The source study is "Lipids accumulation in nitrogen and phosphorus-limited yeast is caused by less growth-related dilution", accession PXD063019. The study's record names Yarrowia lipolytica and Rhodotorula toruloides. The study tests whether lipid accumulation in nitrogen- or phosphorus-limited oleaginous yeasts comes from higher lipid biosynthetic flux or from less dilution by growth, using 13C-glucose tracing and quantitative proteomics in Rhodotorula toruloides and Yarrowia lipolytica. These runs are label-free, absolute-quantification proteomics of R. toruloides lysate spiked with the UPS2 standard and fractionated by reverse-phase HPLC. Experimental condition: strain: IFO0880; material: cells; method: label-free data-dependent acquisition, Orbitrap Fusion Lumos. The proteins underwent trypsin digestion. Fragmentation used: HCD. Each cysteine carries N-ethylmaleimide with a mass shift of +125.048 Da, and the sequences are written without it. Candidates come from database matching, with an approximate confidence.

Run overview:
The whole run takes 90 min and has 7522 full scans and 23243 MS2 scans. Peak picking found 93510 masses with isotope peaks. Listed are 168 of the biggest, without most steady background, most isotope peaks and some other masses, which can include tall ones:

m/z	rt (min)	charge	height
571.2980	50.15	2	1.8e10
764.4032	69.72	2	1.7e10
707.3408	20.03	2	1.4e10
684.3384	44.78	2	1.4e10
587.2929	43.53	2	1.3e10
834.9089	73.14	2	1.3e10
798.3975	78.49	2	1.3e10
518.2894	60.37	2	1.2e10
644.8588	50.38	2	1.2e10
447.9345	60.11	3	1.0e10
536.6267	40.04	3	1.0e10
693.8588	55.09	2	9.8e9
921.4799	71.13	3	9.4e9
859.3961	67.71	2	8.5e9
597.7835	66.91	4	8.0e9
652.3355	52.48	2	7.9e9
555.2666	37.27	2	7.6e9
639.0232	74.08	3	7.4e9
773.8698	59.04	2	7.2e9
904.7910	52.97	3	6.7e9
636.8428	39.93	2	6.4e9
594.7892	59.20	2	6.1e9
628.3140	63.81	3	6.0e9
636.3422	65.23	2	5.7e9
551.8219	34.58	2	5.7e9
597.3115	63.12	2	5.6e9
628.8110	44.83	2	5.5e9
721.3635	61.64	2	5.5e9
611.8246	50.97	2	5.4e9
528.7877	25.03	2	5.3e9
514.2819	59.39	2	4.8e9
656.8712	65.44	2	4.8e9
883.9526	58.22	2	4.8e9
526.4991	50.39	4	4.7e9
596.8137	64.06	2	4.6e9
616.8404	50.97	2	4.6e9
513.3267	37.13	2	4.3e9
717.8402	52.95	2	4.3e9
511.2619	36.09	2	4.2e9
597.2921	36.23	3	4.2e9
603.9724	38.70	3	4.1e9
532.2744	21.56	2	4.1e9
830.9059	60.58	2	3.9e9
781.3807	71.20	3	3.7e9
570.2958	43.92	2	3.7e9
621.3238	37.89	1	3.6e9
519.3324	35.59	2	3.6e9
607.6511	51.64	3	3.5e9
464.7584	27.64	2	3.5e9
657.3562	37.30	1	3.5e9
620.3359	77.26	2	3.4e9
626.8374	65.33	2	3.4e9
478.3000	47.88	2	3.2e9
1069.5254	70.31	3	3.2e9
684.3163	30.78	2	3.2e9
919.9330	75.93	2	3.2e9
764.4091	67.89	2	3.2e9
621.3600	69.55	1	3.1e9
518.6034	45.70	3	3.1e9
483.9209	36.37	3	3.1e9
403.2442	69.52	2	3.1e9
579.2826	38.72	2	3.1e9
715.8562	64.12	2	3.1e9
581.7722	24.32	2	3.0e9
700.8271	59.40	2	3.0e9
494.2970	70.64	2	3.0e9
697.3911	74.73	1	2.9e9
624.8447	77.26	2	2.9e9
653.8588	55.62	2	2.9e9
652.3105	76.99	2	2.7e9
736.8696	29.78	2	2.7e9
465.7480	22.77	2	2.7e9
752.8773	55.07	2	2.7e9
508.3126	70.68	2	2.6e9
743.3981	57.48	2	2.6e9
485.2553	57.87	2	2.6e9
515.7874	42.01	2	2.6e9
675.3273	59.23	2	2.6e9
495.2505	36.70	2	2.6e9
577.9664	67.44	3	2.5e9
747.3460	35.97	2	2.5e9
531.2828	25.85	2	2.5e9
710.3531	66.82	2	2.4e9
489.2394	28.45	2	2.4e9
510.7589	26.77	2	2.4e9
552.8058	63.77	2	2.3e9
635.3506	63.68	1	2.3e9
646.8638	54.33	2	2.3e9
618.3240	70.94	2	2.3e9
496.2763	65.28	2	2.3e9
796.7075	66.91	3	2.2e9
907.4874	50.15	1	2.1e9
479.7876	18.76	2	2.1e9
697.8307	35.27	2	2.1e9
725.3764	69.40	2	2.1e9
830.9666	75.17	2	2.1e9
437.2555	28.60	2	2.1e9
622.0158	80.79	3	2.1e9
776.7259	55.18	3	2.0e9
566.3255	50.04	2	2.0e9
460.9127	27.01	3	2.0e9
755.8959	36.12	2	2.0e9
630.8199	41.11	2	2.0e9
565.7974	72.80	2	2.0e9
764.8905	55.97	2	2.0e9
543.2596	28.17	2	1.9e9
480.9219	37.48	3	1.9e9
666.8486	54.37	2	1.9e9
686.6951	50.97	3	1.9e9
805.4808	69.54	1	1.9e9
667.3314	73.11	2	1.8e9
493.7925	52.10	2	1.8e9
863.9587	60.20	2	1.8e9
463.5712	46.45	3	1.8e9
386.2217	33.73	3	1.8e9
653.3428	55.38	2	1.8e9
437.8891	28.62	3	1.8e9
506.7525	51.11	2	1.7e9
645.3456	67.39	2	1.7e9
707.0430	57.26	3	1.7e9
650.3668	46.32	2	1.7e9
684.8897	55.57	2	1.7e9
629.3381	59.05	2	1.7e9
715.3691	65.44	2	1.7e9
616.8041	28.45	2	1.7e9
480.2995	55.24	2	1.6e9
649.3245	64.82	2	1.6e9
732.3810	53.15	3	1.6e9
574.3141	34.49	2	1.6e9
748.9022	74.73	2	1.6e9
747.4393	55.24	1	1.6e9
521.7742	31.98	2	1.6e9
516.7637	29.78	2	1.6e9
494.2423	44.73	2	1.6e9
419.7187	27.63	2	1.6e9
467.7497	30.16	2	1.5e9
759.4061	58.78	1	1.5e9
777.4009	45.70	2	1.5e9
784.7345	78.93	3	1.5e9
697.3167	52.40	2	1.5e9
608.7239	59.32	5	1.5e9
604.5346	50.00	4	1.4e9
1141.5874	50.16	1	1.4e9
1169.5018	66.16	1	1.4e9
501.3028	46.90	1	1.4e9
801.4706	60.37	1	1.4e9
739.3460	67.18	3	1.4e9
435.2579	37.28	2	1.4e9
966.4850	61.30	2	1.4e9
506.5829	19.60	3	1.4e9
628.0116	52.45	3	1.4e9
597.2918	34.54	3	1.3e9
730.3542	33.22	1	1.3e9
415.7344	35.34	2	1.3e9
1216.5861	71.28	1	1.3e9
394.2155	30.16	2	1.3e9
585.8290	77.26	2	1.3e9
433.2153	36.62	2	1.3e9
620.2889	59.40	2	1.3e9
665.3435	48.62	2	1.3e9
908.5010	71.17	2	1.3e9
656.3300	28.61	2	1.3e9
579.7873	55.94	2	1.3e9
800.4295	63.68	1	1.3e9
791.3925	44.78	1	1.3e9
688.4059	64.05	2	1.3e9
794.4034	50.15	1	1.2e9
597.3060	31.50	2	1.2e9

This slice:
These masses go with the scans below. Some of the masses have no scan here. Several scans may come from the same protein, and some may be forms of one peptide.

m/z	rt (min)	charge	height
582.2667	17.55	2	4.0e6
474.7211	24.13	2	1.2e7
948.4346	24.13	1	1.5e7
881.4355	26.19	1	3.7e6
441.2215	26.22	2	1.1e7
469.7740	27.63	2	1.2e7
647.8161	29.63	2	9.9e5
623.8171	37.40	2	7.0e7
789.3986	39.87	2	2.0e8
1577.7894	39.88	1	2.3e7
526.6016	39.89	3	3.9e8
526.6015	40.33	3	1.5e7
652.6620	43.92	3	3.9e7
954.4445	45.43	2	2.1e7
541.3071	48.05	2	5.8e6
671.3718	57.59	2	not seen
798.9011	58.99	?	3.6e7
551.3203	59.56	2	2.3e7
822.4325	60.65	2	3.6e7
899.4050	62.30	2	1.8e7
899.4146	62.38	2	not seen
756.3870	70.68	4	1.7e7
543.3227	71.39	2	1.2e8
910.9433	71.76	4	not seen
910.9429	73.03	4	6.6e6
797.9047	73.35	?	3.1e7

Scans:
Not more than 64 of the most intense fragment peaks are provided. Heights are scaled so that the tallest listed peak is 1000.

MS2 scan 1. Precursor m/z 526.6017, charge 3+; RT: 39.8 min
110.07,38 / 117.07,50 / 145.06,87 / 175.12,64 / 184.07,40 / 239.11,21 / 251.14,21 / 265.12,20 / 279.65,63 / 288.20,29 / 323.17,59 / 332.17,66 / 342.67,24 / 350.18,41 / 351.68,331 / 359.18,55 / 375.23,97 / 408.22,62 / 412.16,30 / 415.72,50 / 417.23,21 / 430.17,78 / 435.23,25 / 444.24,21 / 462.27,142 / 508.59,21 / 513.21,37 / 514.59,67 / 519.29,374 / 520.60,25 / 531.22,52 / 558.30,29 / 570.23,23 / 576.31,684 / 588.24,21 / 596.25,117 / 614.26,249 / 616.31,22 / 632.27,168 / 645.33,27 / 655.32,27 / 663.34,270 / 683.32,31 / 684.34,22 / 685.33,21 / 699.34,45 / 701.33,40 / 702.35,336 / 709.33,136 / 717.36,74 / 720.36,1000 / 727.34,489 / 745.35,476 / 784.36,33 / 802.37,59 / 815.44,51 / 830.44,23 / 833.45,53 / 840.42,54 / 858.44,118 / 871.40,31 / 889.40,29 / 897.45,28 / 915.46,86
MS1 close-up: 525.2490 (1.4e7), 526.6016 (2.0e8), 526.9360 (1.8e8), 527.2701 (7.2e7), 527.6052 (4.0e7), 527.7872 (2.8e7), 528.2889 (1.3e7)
Hits:
* EYHTTLIGSGGSSIR [99%]
Source protein: K Homology domain-containing protein (AAT19DRAFT_13109, A0A2T0ADL2)
Fragment ions: imm H at 110.07 | internal GS-CO at 117.07 | internal GS at 145.06 | y1 at 175.12 | internal HT at 239.11 | y5-H2O++ at 251.14 | a2 at 265.12 | y6-H2O++ at 279.65 | y2 at 288.20 | y7-H2O++ at 323.17 | y7++ at 332.17 | y8-H2O++ at 351.68 | y3 at 375.23 | y9-H2O++ at 408.22 | b3-H2O at 412.16 | y9++ at 417.23 | b3 at 430.17 | y4 at 462.27 | b4-H2O at 513.21 | y5 at 519.29 | p-H2O+++ at 520.60 | b4 at 531.22 | y6-H2O at 558.30 | y6 at 576.31 | b5-H2O at 614.26 | b5 at 632.27 | y7-H2O at 645.33 | y7 at 663.34 | a6 at 717.36 | y8 at 720.36 | b6-H2O at 727.34 | b6 at 745.35 | y9-H2O at 815.44 | a7 at 830.44 | y9 at 833.45 | b7-H2O at 840.42 | b7 at 858.44 | b8-H2O at 897.45 | b8 at 915.46

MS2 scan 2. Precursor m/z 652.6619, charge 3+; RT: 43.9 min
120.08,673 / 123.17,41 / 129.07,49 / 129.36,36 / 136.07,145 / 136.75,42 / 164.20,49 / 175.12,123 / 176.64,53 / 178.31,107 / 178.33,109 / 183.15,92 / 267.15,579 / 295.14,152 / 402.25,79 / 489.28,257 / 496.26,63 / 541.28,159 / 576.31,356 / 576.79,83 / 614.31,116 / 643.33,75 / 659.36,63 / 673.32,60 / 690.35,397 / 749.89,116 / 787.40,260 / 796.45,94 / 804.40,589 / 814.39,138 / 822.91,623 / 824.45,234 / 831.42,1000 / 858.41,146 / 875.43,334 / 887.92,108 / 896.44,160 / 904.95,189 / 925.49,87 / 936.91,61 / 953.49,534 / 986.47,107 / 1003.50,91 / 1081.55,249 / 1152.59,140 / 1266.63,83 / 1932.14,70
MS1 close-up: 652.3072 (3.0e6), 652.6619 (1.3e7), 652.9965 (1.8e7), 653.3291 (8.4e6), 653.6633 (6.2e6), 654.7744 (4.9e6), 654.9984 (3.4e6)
Hits:
* FFYRPIEQANNSSQVR [99%]
Source protein: ATP-dependent DNA helicase II subunit 2 (KU80, A0A059XCF6)
Fragment ions: imm F at 120.08 | imm Y at 136.07 | y1 at 175.12 | a2 at 267.15 | b2 at 295.14 | y3 at 402.25 | y4 at 489.28 | b8++ at 541.28 | y5 at 576.31 | b9++ at 576.79 | b4 at 614.31 | y6-NH3 at 673.32 | y6 at 690.35 | y13++ at 749.89 | a6 at 796.45 | y7 at 804.40 | y14-NH3++ at 822.91 | b6 at 824.45 | y14++ at 831.42 | y8-NH3 at 858.41 | y8 at 875.43 | y15-NH3++ at 896.44 | y15++ at 904.95 | a7 at 925.49 | b7 at 953.49 | y9-NH3 at 986.47 | y9 at 1003.50 | b8 at 1081.55 | b9 at 1152.59 | b10 at 1266.63

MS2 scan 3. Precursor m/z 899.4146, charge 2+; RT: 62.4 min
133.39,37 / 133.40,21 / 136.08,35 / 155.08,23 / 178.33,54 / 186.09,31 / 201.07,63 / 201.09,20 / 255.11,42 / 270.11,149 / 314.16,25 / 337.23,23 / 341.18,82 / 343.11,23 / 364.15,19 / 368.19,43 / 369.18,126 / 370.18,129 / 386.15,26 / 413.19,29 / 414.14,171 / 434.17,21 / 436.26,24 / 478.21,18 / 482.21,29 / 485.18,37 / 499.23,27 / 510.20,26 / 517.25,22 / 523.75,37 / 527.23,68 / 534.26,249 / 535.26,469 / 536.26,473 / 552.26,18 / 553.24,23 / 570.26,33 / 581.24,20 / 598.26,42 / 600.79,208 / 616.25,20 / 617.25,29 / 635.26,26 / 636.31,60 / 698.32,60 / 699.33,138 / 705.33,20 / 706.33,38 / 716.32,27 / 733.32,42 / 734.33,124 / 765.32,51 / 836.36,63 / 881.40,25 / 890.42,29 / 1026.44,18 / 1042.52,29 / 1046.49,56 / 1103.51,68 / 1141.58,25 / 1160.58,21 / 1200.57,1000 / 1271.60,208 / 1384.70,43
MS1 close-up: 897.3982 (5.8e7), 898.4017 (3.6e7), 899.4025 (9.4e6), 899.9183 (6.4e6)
Hits:
* ANCIAPGPIAGTEGMDR [99%]
Source protein: 2,4-dienoyl-CoA reductase [(3E)-enoyl-CoA-producing] (FGENESH: predicted gene_3.418, A0A0K3CFX8)
Fragment ions: internal PG at 155.08 | b2 at 186.09 | internal NC at 343.11 | a3 at 386.15 | internal CIA at 413.19 | b3 at 414.14 | internal PGPIA at 436.26 | y4 at 478.21 | a4 at 499.23 | b4-NH3 at 510.20 | y10++ at 523.75 | b4 at 527.23 | y11++ at 552.26 | b5-NH3 at 581.24 | b5 at 598.26 | y12++ at 600.79 | y13++ at 636.31 | b7-H2O at 734.33 | y7 at 765.32 | y8 at 836.36 | p-H2O++ at 890.42 | y10 at 1046.49 | y11 at 1103.51 | y12 at 1200.57 | y13 at 1271.60 | y14 at 1384.70

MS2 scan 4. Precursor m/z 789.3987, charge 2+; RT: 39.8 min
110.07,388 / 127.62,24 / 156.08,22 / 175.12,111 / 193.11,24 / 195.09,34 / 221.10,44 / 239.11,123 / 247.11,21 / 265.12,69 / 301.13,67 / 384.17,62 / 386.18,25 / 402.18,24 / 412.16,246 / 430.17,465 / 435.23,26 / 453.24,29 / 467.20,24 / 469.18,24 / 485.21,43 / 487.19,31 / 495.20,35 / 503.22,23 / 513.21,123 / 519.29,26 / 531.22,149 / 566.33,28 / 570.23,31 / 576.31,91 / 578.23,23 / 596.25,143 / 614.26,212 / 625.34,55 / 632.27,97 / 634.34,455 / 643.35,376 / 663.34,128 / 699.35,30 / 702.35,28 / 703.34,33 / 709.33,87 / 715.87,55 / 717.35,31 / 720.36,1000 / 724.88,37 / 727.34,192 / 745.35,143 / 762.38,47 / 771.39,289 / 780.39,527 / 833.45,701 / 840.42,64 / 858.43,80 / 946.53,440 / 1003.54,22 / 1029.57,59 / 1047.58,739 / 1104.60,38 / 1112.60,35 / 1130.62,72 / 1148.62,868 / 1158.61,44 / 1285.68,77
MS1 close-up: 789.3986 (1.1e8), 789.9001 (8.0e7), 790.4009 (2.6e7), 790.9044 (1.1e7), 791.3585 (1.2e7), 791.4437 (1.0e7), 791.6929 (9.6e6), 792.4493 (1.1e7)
The same neutral mass as scan 1, at another charge and at about the same time. The peaks in common include scan 1's b6, b7, y1, y5, y6, y7, y8 and y9.
Hits:
* EYHTTLIGSGGSSIR [99%]
Source protein: K Homology domain-containing protein (AAT19DRAFT_13109, A0A2T0ADL2)
Fragment ions: imm H at 110.07 | y1 at 175.12 | internal HT-H2O at 221.10 | internal HT at 239.11 | a2 at 265.12 | internal YH at 301.13 | a3 at 402.18 | b3-H2O at 412.16 | b3 at 430.17 | internal HTTL at 453.24 | a4 at 503.22 | b4-H2O at 513.21 | y5 at 519.29 | b4 at 531.22 | y6 at 576.31 | b5-H2O at 614.26 | b5 at 632.27 | y13-H2O++ at 634.34 | y13++ at 643.35 | y7 at 663.34 | y8-NH3 at 703.34 | y14-H2O++ at 715.87 | a6 at 717.35 | y8 at 720.36 | y14++ at 724.88 | b6-H2O at 727.34 | b6 at 745.35 | p-H2O++ at 780.39 | y9 at 833.45 | b7-H2O at 840.42 | b7 at 858.43 | y10 at 946.53 | y11-H2O at 1029.57 | y11 at 1047.58 | y12-H2O at 1130.62 | y12 at 1148.62 | y13 at 1285.68

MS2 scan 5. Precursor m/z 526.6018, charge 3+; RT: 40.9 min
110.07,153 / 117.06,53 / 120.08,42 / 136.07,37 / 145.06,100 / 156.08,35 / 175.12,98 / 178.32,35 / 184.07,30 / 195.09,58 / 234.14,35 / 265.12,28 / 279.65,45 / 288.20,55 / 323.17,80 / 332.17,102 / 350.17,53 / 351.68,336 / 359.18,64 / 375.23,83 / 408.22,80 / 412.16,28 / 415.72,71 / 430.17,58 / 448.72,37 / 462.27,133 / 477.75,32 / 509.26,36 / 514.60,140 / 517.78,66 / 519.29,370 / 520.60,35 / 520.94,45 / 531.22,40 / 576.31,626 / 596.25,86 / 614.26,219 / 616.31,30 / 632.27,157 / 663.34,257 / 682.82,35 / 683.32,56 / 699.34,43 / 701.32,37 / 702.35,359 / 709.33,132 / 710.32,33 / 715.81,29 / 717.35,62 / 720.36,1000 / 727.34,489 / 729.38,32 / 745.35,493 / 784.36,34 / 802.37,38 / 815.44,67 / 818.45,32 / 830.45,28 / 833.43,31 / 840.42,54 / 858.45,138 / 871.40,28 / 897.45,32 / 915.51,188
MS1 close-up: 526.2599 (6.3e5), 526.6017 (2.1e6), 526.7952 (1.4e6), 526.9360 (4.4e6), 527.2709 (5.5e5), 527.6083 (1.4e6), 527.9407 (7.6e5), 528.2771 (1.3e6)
Same precursor as scan 1. The peaks in common include scan 1's y2, y3, y4, y5, y6, y7, y7++ and y8.
Hits:
* EYHTTLIGSGGSSIR [99%]
Source protein: K Homology domain-containing protein (AAT19DRAFT_13109, A0A2T0ADL2)
Fragment ions: imm H at 110.07 | internal GS-CO at 117.06 | imm Y at 136.07 | internal GS at 145.06 | y1 at 175.12 | a2 at 265.12 | y6-H2O++ at 279.65 | y2 at 288.20 | y7-H2O++ at 323.17 | y7++ at 332.17 | y8-H2O++ at 351.68 | y3 at 375.23 | y9-H2O++ at 408.22 | b3-H2O at 412.16 | b3 at 430.17 | y4 at 462.27 | y5 at 519.29 | p-H2O+++ at 520.60 | p-H2O+++ 13C at 520.94 | b4 at 531.22 | y6 at 576.31 | b5-H2O at 614.26 | b5 at 632.27 | y7 at 663.34 | a6 at 717.35 | y8 at 720.36 | b6-H2O at 727.34 | b6 at 745.35 | y9-H2O at 815.44 | b7-H2O at 840.42

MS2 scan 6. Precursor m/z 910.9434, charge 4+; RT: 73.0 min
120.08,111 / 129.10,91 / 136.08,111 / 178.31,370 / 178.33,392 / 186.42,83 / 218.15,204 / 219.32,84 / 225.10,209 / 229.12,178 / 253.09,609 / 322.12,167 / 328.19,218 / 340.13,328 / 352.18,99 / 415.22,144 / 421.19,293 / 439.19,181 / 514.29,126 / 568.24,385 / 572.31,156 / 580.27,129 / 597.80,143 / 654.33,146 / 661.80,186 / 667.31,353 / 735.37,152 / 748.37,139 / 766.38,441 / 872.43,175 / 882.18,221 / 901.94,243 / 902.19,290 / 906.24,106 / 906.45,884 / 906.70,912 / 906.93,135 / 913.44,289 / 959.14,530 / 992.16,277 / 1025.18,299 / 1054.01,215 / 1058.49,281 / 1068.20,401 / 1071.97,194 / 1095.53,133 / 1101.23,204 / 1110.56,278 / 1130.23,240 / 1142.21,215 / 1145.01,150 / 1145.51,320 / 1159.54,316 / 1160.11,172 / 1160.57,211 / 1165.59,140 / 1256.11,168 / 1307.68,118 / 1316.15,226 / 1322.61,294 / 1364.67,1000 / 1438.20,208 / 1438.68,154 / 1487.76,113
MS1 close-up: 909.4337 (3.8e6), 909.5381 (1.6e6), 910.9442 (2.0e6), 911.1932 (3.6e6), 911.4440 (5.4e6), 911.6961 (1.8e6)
Hits:
* DHSVEVVFPPSEQGRDDVLLVYTGEHYAGPEAK [99%]
Source protein: K Homology domain-containing protein (AAT19DRAFT_13109, A0A2T0ADL2)
Fragment ions: imm F at 120.08 | y1-H2O at 129.10 | imm Y at 136.08 | y2 at 218.15 | a2 at 225.10 | internal VE at 229.12 | b2 at 253.09 | b3-H2O at 322.12 | internal VEV at 328.19 | b3 at 340.13 | internal SVEV at 415.22 | b4-H2O at 421.19 | b4 at 439.19 | b5 at 568.24 | y6 at 572.31 | y11++ at 580.27 | b11++ at 597.80 | y12++ at 661.80 | b6 at 667.31 | y7 at 735.37 | b7-H2O at 748.37 | b7 at 766.38 | y8 at 872.43 | p-H2O++++ at 906.45 | p-NH3++++ at 906.70 | b8 at 913.44 | y26+++ at 959.14 | y27+++ at 992.16 | y28+++ at 1025.18 | b19++ at 1054.01 | y10 at 1058.49 | y29+++ at 1068.20 | y30+++ at 1101.23 | b20++ at 1110.56 | y31+++ at 1130.23 | y11 at 1159.54 | y24++ at 1316.15 | y12 at 1322.61 | y25++ at 1364.67 | y26++ at 1438.20 | y27++ at 1487.76

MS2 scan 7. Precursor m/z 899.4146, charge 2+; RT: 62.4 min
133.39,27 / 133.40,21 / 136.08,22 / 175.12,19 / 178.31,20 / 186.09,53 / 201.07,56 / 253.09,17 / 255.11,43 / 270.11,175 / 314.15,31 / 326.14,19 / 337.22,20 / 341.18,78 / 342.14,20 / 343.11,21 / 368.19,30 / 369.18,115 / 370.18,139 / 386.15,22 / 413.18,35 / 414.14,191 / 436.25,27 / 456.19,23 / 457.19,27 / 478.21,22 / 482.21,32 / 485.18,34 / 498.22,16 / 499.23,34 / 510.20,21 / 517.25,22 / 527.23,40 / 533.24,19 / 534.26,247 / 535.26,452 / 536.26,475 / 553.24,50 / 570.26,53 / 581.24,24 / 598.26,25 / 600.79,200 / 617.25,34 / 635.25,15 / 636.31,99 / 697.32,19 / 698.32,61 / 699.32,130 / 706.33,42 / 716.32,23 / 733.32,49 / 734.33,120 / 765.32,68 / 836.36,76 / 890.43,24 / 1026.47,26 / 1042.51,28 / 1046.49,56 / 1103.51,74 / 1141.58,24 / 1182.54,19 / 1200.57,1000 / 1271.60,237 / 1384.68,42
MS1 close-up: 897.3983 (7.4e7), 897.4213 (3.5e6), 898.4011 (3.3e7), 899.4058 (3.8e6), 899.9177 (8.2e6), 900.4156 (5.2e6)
The same precursor as scan 3 and at about the same time. The peaks in common include scan 3's y8, y10, y11, y12, y12++, y13, y13++ and y14.
Hits:
* ANCIAPGPIAGTEGMDR [99%]
Source protein: 2,4-dienoyl-CoA reductase [(3E)-enoyl-CoA-producing] (FGENESH: predicted gene_3.418, A0A0K3CFX8)
Fragment ions: y1 at 175.12 | b2 at 186.09 | internal NC at 343.11 | a3 at 386.15 | internal CIA at 413.18 | b3 at 414.14 | internal NCI at 456.19 | y4 at 478.21 | b4-NH3 at 510.20 | b4 at 527.23 | b5-NH3 at 581.24 | b5 at 598.26 | y12++ at 600.79 | y13++ at 636.31 | b7-H2O at 734.33 | y7 at 765.32 | y8 at 836.36 | y10 at 1046.49 | y11 at 1103.51 | y12 at 1200.57 | y13 at 1271.60 | y14 at 1384.68

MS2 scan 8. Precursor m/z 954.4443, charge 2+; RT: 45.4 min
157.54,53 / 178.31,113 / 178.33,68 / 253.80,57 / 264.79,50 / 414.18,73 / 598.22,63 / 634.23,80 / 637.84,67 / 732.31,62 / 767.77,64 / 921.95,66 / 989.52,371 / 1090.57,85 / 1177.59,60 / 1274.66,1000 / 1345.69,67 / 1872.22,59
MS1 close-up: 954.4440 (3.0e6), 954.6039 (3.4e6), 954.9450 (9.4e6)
Hits:
* GDSTDSAPSTPSSSEITIR [90%]
Source protein: K Homology domain-containing protein (AAT19DRAFT_13109, A0A2T0ADL2)
Fragment ions: b7 at 634.23 | y12++ at 637.84 | y9 at 989.52 | y10 at 1090.57 | y11 at 1177.59 | y12 at 1274.66 | y13 at 1345.69

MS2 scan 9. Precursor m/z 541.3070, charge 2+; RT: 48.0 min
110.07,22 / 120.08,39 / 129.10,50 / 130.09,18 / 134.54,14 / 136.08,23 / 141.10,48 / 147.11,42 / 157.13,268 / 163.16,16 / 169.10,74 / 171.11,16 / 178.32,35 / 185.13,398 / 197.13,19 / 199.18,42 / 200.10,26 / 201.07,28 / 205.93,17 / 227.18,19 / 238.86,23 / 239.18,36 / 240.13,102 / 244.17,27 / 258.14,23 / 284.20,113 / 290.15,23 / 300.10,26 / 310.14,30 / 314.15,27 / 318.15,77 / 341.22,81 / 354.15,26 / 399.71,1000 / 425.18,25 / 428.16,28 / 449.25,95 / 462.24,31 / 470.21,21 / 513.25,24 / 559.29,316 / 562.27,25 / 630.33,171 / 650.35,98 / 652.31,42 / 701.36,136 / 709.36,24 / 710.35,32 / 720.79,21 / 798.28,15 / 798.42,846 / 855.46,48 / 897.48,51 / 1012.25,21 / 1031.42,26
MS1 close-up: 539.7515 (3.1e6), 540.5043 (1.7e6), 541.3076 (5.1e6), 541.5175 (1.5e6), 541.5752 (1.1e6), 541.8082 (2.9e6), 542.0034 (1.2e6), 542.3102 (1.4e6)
Hits:
* AIVPAAPPSMK [99%]
Source protein: ATP-dependent DNA helicase II subunit 2 (KU80, A0A059XCF6)
Fragment ions: y1-H2O at 129.10 | y1-NH3 at 130.09 | internal PA-CO at 141.10 | y1 at 147.11 | a2 at 157.13 | internal PA at 169.10 | b2 at 185.13 | internal VP at 197.13 | internal PAA at 240.13 | b3 at 284.20 | y8++ at 399.71 | y9++ at 449.25 | y4 at 462.24 | y5 at 559.29 | y6 at 630.33 | y7 at 701.36 | y8 at 798.42 | y9 at 897.48

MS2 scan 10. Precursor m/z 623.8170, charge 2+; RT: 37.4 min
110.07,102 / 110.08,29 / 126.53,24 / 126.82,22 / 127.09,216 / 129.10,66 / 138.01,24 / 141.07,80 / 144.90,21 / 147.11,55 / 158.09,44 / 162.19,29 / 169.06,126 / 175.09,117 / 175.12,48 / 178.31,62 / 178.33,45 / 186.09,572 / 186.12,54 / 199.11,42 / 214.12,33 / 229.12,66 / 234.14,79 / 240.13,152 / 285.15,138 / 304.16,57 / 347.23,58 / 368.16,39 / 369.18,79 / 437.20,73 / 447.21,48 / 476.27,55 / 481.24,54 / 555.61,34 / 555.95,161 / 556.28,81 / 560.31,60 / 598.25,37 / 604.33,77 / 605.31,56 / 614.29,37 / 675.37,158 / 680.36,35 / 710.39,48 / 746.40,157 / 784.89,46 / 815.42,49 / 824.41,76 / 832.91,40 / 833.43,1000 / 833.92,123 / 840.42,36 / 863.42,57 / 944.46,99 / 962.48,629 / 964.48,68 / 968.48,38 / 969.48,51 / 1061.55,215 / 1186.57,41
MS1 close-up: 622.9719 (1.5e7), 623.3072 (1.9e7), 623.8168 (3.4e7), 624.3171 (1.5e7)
Hits:
* ANVESAAQELSK [99%]
Source protein: 2,4-dienoyl-CoA reductase [(3E)-enoyl-CoA-producing] (FGENESH: predicted gene_3.418, A0A0K3CFX8)
Fragment ions: y1-H2O at 129.10 | y1 at 147.11 | a2 at 158.09 | b2-NH3 at 169.06 | b2 at 186.09 | internal NV-CO at 186.12 | internal NV at 214.12 | internal VE at 229.12 | y2 at 234.14 | b3 at 285.15 | y3 at 347.23 | y4 at 476.27 | y5 at 604.33 | y6 at 675.37 | y7 at 746.40 | y8-H2O at 815.42 | y8 at 833.43 | y9-H2O at 944.46 | y9 at 962.48 | y10 at 1061.55

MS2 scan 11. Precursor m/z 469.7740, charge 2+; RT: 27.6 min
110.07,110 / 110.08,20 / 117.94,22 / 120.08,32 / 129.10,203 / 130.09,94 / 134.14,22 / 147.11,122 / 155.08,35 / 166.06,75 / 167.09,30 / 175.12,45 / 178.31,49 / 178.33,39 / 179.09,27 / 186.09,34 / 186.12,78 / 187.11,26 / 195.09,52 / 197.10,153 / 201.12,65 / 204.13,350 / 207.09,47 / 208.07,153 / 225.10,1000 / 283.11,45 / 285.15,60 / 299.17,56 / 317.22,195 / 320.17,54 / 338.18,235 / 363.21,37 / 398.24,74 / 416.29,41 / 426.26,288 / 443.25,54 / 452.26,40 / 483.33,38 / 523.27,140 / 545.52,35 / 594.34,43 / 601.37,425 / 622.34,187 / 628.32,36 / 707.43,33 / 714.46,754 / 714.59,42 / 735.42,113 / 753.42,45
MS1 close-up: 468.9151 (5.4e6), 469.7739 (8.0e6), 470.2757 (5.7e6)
Hits:
* SHLGQVLGK [99%]
Source protein: DNA ligase (FGENESH: predicted gene_2.459, A0A0K3C6X6)
Fragment ions: imm H at 110.07 | y1-H2O at 129.10 | y1-NH3 at 130.09 | y1 at 147.11 | internal GQ at 186.09 | y2-H2O at 186.12 | y2-NH3 at 187.11 | a2 at 197.10 | y2 at 204.13 | b2-H2O at 207.09 | b2 at 225.10 | internal LGQ at 299.17 | y3 at 317.22 | b3-H2O at 320.17 | b3 at 338.18 | internal LGQV at 398.24 | y4 at 416.29 | y8++ at 426.26 | b5 at 523.27 | a6 at 594.34 | y6 at 601.37 | b6 at 622.34 | y7 at 714.46 | b7 at 735.42

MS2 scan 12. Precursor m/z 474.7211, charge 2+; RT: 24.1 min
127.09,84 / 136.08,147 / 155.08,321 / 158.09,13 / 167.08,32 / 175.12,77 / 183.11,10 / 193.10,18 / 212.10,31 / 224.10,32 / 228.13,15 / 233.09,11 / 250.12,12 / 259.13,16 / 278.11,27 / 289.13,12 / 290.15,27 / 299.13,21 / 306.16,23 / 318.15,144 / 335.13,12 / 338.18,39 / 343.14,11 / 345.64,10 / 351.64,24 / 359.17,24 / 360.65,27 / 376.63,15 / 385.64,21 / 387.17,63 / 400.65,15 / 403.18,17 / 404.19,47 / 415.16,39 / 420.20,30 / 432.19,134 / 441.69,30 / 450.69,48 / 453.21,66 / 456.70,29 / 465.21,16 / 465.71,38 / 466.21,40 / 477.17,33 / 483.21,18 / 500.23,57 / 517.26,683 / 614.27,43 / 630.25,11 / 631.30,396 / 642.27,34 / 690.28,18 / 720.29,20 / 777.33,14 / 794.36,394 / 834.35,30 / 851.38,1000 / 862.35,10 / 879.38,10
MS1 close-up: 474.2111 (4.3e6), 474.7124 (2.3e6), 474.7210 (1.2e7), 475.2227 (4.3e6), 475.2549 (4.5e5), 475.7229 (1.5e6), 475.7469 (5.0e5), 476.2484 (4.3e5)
Hits:
* PGYNPNMR [99%]
Source protein: 5'-3' exoribonuclease 1 (AAT19DRAFT_8917, A0A2T0AIM4)
Fragment ions: a2 at 127.09 | imm Y at 136.08 | b2 at 155.08 | y1-NH3 at 158.09 | y1 at 175.12 | internal NP at 212.10 | internal YN-CO at 250.12 | y4++ at 259.13 | internal YN at 278.11 | y2-NH3 at 289.13 | a3 at 290.15 | y2 at 306.16 | b3 at 318.15 | internal GYN at 335.13 | internal PNM at 343.14 | y3-NH3 at 403.18 | a4 at 404.19 | b4-NH3 at 415.16 | y3 at 420.20 | b4 at 432.19 | p-NH3++ at 466.21 | y4-NH3 at 500.23 | y4 at 517.26 | y5-NH3 at 614.27 | y5 at 631.30 | y6-NH3 at 777.33 | y6 at 794.36 | y7-NH3 at 834.35 | y7 at 851.38

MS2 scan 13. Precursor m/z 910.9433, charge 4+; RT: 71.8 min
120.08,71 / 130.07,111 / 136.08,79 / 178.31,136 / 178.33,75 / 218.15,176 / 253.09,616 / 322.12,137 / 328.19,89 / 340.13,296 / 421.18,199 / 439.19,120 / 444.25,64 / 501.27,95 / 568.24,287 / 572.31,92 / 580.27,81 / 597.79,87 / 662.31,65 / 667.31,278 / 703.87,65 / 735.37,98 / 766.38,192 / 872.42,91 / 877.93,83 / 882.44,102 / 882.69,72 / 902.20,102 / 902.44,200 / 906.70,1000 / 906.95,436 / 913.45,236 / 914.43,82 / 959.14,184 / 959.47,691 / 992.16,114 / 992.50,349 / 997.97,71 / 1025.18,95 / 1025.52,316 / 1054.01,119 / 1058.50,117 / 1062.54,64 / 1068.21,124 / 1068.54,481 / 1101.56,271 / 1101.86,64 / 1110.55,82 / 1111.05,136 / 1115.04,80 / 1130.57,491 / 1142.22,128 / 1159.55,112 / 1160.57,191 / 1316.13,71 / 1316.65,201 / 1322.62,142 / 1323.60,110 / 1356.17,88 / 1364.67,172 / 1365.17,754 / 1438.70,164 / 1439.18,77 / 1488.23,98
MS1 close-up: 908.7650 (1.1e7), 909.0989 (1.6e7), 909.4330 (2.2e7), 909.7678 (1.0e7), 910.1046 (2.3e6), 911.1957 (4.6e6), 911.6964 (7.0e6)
The same precursor as scan 6. Recurring here: that scan's y11++, y12, y24++, y25++, y26+++, y27+++, y28+++ and y29+++.
Hits:
* DHSVEVVFPPSEQGRDDVLLVYTGEHYAGPEAK [99%]
Source protein: K Homology domain-containing protein (AAT19DRAFT_13109, A0A2T0ADL2)
Fragment ions: imm F at 120.08 | imm Y at 136.08 | y2 at 218.15 | b2 at 253.09 | b3-H2O at 322.12 | internal VEV at 328.19 | b3 at 340.13 | b4-H2O at 421.18 | b4 at 439.19 | y4 at 444.25 | y5 at 501.27 | b5 at 568.24 | y6 at 572.31 | y11++ at 580.27 | b11++ at 597.79 | b12++ at 662.31 | b6 at 667.31 | y7 at 735.37 | b7 at 766.38 | y8 at 872.42 | p-NH3++++ at 906.70 | p-NH3++++ 13C at 906.95 | b8 at 913.45 | y26+++ at 959.14 | y27+++ at 992.16 | b9-H2O at 992.50 | y28+++ at 1025.18 | y28+++ 13C at 1025.52 | b19++ at 1054.01 | y10 at 1058.50 | y29+++ at 1068.21 | b20-H2O++ at 1101.56 | b20++ at 1110.55 | b20++ 13C at 1111.05 | y11 at 1159.55 | y24++ at 1316.13 | y12 at 1322.62 | b12 at 1323.60 | y25-NH3++ at 1356.17 | y25++ at 1364.67

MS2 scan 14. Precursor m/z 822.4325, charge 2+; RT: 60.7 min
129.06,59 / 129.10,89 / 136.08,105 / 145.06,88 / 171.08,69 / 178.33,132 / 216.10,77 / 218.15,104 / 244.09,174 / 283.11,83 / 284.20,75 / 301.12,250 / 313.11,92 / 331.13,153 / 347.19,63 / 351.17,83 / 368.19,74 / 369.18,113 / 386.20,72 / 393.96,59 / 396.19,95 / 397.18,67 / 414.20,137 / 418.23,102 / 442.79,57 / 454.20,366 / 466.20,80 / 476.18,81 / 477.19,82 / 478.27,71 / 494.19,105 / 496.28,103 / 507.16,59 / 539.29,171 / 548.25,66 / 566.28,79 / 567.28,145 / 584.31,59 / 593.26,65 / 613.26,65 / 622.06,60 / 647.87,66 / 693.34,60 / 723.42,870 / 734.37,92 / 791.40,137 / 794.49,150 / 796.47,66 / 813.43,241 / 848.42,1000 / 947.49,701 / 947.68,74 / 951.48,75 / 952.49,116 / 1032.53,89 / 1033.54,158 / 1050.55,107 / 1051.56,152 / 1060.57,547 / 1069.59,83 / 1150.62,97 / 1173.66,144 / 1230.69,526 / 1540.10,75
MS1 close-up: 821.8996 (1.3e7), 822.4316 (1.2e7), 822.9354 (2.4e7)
Hits:
* QDGIGLLVGGGTSAAEAK [65%]
* QDGLGLLVGGGTSAAEAK [35%]
Source protein: ATP-dependent DNA helicase II subunit 2 (KU80, A0A059XCF6)
Fragment ions (first sequence): y1-H2O at 129.10 | a2 at 216.10 | y2 at 218.15 | b2 at 244.09 | b3-H2O at 283.11 | internal IGL at 284.20 | b3 at 301.12 | y3 at 347.19 | b4-H2O at 396.19 | b4-NH3 at 397.18 | b4 at 414.20 | y4 at 418.23 | b5-NH3 at 454.20 | b6-NH3 at 567.28 | b6 at 584.31 | y8 at 734.37 | y9 at 791.40 | b8 at 796.47 | p-H2O++ at 813.43 | y10 at 848.42 | y11 at 947.49 | b12-H2O at 1050.55 | b12-NH3 at 1051.56 | y12 at 1060.57 | y13 at 1173.66 | y14 at 1230.69

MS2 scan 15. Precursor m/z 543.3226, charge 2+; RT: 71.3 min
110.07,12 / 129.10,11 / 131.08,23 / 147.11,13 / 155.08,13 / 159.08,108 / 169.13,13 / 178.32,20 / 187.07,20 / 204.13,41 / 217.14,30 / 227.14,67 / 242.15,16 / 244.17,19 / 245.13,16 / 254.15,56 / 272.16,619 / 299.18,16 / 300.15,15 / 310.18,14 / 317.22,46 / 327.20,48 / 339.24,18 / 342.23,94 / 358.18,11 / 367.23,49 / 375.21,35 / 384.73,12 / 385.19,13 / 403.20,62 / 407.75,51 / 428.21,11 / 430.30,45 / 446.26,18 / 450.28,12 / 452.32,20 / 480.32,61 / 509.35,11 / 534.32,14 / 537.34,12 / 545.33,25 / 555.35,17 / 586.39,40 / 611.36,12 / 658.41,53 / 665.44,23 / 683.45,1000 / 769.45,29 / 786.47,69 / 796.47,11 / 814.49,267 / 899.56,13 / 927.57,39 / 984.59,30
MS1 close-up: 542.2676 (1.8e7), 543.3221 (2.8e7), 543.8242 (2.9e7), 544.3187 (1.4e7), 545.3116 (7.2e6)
Hits:
* TGLMPGVLLGK [99%]
Source protein: 5'-3' exoribonuclease 1 (AAT19DRAFT_8917, A0A2T0AIM4)
Fragment ions: y1-H2O at 129.10 | a2 at 131.08 | y1 at 147.11 | internal PG at 155.08 | b2 at 159.08 | y2 at 204.13 | internal LM-CO at 217.14 | a3 at 244.17 | internal LM at 245.13 | b3-H2O at 254.15 | b3 at 272.16 | y3 at 317.22 | y7++ at 342.23 | internal PGVL at 367.23 | a4 at 375.21 | b4-H2O at 385.19 | b4 at 403.20 | y8++ at 407.75 | y4 at 430.30 | internal PGVLL at 480.32 | p-H2O++ at 534.32 | internal PGVLLG at 537.34 | y6 at 586.39 | y7 at 683.45 | y8 at 814.49 | y9 at 927.57 | y10 at 984.59
Looks chimeric with: DAIQIVDALK (2+, m/z 543.31): b2 at 187.07 | b3 at 300.15 | b4 at 428.21 | y4 at 446.26 | y5 at 545.33 | y6 at 658.41 | y7 at 786.47 | y8 at 899.56

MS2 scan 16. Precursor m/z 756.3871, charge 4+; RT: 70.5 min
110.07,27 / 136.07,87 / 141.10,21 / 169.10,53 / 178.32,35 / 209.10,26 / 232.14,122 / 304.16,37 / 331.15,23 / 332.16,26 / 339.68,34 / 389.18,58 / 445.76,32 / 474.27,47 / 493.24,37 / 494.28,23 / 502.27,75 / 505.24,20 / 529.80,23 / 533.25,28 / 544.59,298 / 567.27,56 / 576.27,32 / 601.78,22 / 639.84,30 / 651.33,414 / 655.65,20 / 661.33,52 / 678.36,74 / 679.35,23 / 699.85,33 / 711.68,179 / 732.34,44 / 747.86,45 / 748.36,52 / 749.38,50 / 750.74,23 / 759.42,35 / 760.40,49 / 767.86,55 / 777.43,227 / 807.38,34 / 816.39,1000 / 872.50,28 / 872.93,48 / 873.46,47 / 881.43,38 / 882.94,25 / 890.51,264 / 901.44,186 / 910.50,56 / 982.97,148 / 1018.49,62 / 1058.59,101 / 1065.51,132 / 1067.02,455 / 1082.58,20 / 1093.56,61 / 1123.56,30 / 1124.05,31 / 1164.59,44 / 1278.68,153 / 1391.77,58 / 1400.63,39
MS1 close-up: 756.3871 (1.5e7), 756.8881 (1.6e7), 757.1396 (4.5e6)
Hits:
* QGPLGGPAVLPAYGLPAGGFHPSPAHAASN[Deamidated]GR [98%]
Source protein: 5'-3' exoribonuclease 1 (AAT19DRAFT_8917, A0A2T0AIM4)
Fragment ions: imm H at 110.07 | imm Y at 136.07 | internal PA-CO at 141.10 | internal PA at 169.10 | internal AH at 209.10 | y2 at 232.14 | internal PAY at 332.16 | internal PAYG at 389.18 | b6-NH3 at 493.24 | internal PAYGL at 502.27 | y5 at 505.24 | y11++ at 533.25 | y17+++ at 544.59 | internal PAGGFH at 567.27 | y6 at 576.27 | y12++ at 601.78 | y20+++ at 655.65 | b8-NH3 at 661.33 | b8 at 678.36 | y22+++ at 711.68 | y15++ at 732.34 | y23+++ at 749.38 | b9-H2O at 759.42 | b9-NH3 at 760.40 | y16++ at 767.86 | b9 at 777.43 | y17-H2O++ at 807.38 | y17++ at 816.39 | b10-H2O at 872.50 | y18++ at 872.93 | y9 at 881.43 | b10 at 890.51 | y19++ at 901.44 | y20++ at 982.97 | y21++ at 1018.49 | b12 at 1058.59 | y11 at 1065.51 | y22++ at 1067.02 | y23++ at 1123.56 | y24-NH3++ at 1164.59 | b14 at 1278.68 | b15 at 1391.77

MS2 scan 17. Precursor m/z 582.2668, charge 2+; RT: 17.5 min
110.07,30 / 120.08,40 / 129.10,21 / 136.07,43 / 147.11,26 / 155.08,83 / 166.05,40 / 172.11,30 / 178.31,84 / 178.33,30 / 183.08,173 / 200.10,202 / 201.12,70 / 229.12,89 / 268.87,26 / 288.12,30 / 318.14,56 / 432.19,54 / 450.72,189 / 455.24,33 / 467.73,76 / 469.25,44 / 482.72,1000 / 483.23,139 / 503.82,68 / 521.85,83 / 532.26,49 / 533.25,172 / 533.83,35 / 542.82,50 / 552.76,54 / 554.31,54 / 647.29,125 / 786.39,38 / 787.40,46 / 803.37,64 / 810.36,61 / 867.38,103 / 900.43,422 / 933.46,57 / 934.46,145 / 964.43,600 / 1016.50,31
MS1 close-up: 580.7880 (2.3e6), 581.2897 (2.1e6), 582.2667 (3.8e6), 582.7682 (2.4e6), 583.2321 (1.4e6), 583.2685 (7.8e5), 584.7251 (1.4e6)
Hits:
* AQPGYNPNM[Oxidation]R [90%]
Source protein: 5'-3' exoribonuclease 1 (AAT19DRAFT_8917, A0A2T0AIM4)
Fragment ions: imm Y at 136.07 | internal PG at 155.08 | a2 at 172.11 | b2-NH3 at 183.08 | b2 at 200.10 | internal PGY at 318.14 | internal PGYN at 432.19 | y8-CH4SO++ at 450.72 | y4-CH4SO at 469.25 | y8++ at 482.72 | y4 at 533.25 | y5 at 647.29 | y6 at 810.36 | y7 at 867.38 | y8-CH4SO at 900.43 | y8 at 964.43

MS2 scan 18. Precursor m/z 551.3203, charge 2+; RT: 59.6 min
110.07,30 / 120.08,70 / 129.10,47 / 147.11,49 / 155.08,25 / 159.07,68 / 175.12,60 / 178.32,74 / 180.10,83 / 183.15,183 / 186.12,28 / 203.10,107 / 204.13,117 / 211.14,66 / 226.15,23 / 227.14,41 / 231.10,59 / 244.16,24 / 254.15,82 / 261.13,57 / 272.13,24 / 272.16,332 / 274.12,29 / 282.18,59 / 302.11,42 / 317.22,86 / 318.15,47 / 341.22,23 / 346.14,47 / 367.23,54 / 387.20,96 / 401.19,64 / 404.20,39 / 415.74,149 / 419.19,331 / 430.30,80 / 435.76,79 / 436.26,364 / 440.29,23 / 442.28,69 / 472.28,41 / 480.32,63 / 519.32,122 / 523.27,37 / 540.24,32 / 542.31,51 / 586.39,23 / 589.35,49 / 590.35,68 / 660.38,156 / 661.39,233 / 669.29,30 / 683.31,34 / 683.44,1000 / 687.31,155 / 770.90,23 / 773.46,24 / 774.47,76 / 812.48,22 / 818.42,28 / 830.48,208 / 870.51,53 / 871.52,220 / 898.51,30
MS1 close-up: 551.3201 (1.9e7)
Against scan 15, this peptide measures about 16.00 Da heavier. Recurring here: that scan's b2, b3, y1, y2, y3, y4, y6 and y7. Shifted by that mass, divided by the ion's charge: scan 15's b4 to 419.19, y8 to 830.48, y8++ to 415.74.
Hits:
* TGLM[Oxidation]PGVLLGK [99%]
Source protein: 5'-3' exoribonuclease 1 (AAT19DRAFT_8917, A0A2T0AIM4)
Fragment ions: y1-H2O at 129.10 | y1 at 147.11 | internal PG at 155.08 | b2 at 159.07 | y2-H2O at 186.12 | y2 at 204.13 | a3 at 244.16 | b3-H2O at 254.15 | internal LM[Oxidation] at 261.13 | b3 at 272.16 | y3 at 317.22 | internal GLM[Oxidation] at 318.15 | internal PGVL at 367.23 | b4-H2O at 401.19 | y8++ at 415.74 | b4 at 419.19 | y4 at 430.30 | y9-CH4SO++ at 440.29 | y9++ at 472.28 | internal PGVLL at 480.32 | p-CH4SO++ at 519.32 | p-H2O++ at 542.31 | y6 at 586.39 | y7 at 683.44 | y8 at 830.48 | b9 at 898.51
Looks chimeric with: TEPIAFPAVR (2+, m/z 550.81): y1 at 175.12 | b2 at 231.10 | y4 at 442.28 | y5 at 589.35 | y6 at 660.38 | y7 at 773.46 | y8 at 870.51

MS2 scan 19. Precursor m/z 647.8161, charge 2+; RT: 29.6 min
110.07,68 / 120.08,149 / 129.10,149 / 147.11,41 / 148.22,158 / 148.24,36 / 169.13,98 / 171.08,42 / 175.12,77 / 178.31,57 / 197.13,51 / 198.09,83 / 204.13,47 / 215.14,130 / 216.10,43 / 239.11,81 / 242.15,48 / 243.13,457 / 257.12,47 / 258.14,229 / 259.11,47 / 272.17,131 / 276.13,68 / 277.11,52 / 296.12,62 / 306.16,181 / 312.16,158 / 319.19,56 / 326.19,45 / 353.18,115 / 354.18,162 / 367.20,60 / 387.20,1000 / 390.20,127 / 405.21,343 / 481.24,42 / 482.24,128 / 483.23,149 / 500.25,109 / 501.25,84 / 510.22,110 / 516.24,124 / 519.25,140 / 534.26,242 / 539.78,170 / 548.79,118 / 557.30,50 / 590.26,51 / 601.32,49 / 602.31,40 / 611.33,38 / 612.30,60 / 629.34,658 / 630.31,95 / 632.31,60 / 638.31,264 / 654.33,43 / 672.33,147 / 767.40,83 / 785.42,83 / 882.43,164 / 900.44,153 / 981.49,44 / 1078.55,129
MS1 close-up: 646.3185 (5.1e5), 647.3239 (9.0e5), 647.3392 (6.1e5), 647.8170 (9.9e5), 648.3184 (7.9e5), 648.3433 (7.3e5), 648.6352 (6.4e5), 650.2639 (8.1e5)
Hits: no peptide assigned

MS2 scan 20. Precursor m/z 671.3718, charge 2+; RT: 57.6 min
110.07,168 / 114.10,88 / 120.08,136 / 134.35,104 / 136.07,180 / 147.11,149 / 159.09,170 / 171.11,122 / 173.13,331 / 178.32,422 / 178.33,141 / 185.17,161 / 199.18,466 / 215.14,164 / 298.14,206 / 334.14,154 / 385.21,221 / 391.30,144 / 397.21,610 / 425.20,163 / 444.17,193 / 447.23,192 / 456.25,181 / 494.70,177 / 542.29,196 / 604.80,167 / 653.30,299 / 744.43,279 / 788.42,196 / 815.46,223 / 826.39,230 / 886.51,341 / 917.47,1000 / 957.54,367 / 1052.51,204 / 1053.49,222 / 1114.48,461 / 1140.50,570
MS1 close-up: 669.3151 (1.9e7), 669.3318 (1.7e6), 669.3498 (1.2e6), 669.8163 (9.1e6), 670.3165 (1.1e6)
Hits:
* EAALAAAADLQAVK [90%]
Source protein: K Homology domain-containing protein (AAT19DRAFT_13109, A0A2T0ADL2)
Fragment ions: y1 at 147.11 | b4 at 385.21 | b5 at 456.25 | y7 at 744.43 | y8 at 815.46 | y9 at 886.51 | y10 at 957.54

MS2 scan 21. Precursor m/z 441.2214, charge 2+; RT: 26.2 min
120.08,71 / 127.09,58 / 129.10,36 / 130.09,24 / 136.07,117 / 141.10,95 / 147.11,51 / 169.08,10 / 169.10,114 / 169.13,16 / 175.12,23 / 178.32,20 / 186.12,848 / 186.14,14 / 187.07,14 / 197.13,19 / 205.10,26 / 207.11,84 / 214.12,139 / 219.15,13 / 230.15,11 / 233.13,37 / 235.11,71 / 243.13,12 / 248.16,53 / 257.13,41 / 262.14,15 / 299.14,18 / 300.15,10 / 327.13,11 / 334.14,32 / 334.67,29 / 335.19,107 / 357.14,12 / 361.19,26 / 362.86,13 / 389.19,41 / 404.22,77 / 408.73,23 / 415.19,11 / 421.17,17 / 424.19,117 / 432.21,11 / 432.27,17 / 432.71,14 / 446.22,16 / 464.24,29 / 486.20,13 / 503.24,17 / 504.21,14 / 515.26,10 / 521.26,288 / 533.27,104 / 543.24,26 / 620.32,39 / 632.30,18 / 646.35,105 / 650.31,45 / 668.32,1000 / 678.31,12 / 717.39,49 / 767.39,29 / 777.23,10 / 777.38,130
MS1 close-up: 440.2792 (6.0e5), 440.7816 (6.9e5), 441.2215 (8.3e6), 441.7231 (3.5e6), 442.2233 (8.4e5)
Hits:
* NVFGESTK [99%]
Source protein: 5'-3' exoribonuclease 1 (AAT19DRAFT_8917, A0A2T0AIM4)
Fragment ions: imm F at 120.08 | y1-H2O at 129.10 | y1-NH3 at 130.09 | y1 at 147.11 | a2 at 186.12 | internal GE at 187.07 | internal FG at 205.10 | b2 at 214.12 | y2-H2O at 230.15 | y2 at 248.16 | internal FGE at 334.14 | y6++ at 334.67 | y3 at 335.19 | b3 at 361.19 | internal FGES at 421.17 | p-NH3++ at 432.71 | y4-H2O at 446.22 | y4 at 464.24 | y5-H2O at 503.24 | y5 at 521.26 | y6-H2O at 650.31 | y6 at 668.32 | y7 at 767.39
Looks chimeric with: YAIEGATR (2+, m/z 440.73): y1 at 175.12 | b2 at 235.11 | y4 at 404.22 | y5 at 533.27 | y6 at 646.35 | y7 at 717.39

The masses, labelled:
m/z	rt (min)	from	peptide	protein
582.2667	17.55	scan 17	AQPGYNPNM[Oxidation]R	5'-3' exoribonuclease 1 (A0A2T0AIM4)
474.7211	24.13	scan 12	PGYNPNMR	5'-3' exoribonuclease 1 (A0A2T0AIM4)
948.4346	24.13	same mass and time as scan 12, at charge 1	PGYNPNMR	5'-3' exoribonuclease 1 (A0A2T0AIM4)
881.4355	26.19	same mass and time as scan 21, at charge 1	NVFGESTK	5'-3' exoribonuclease 1 (A0A2T0AIM4)
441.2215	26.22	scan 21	NVFGESTK	5'-3' exoribonuclease 1 (A0A2T0AIM4)
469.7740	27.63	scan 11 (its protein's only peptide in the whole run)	SHLGQVLGK	DNA ligase (A0A0K3C6X6) (rests on one peptide)
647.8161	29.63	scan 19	no label	-
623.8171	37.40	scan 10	ANVESAAQELSK	2,4-dienoyl-CoA reductase [(3E)-enoyl-CoA-producing] (A0A0K3CFX8)
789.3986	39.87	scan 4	EYHTTLIGSGGSSIR	K Homology domain-containing protein (A0A2T0ADL2)
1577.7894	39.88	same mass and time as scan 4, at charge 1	EYHTTLIGSGGSSIR	K Homology domain-containing protein (A0A2T0ADL2)
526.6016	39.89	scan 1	EYHTTLIGSGGSSIR	K Homology domain-containing protein (A0A2T0ADL2)
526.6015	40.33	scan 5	EYHTTLIGSGGSSIR	K Homology domain-containing protein (A0A2T0ADL2)
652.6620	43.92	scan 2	FFYRPIEQANNSSQVR	KU80
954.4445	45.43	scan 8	GDSTDSAPSTPSSSEITIR	K Homology domain-containing protein (A0A2T0ADL2)
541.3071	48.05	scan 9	AIVPAAPPSMK	KU80
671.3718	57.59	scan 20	EAALAAAADLQAVK	K Homology domain-containing protein (A0A2T0ADL2)
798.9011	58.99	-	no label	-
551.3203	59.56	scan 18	TGLM[Oxidation]PGVLLGK	5'-3' exoribonuclease 1 (A0A2T0AIM4)
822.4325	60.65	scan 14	QDGIGLLVGGGTSAAEAK (I or L uncertain)	KU80
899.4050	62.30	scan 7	ANCIAPGPIAGTEGMDR	2,4-dienoyl-CoA reductase [(3E)-enoyl-CoA-producing] (A0A0K3CFX8)
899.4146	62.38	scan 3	ANCIAPGPIAGTEGMDR	2,4-dienoyl-CoA reductase [(3E)-enoyl-CoA-producing] (A0A0K3CFX8)
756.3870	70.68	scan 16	QGPLGGPAVLPAYGLPAGGFHPSPAHAASN[Deamidated]GR	5'-3' exoribonuclease 1 (A0A2T0AIM4)
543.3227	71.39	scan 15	TGLMPGVLLGK	5'-3' exoribonuclease 1 (A0A2T0AIM4)
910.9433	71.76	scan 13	DHSVEVVFPPSEQGRDDVLLVYTGEHYAGPEAK	K Homology domain-containing protein (A0A2T0ADL2)
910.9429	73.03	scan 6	DHSVEVVFPPSEQGRDDVLLVYTGEHYAGPEAK	K Homology domain-containing protein (A0A2T0ADL2)
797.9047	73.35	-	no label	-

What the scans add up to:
- Scans 1, 4, 5, 6, 8, 13 and 20: 4 peptides of K Homology domain-containing protein (AAT19DRAFT_13109, A0A2T0ADL2). These scans cover residues 607-639, 858-876, 985-999 and 1126-1139 of its 1363 residues.
- Scans 2, 9 and 14: 3 peptides of ATP-dependent DNA helicase II subunit 2 (KU80, A0A059XCF6). These scans cover residues 281-291, 397-412 and 897-914 of its 922 residues.
- Scans 3, 7 and 10: 2 peptides of 2,4-dienoyl-CoA reductase [(3E)-enoyl-CoA-producing] (FGENESH: predicted gene_3.418, A0A0K3CFX8). These scans cover residues 311-322 and 450-466 of its 544 residues.
- Scans 12, 15, 16, 17, 18 and 21: 5 peptides of 5'-3' exoribonuclease 1 (AAT19DRAFT_8917, A0A2T0AIM4). These scans cover residues 155-164, 710-717, 762-772 and 1291-1322 of its 1489 residues.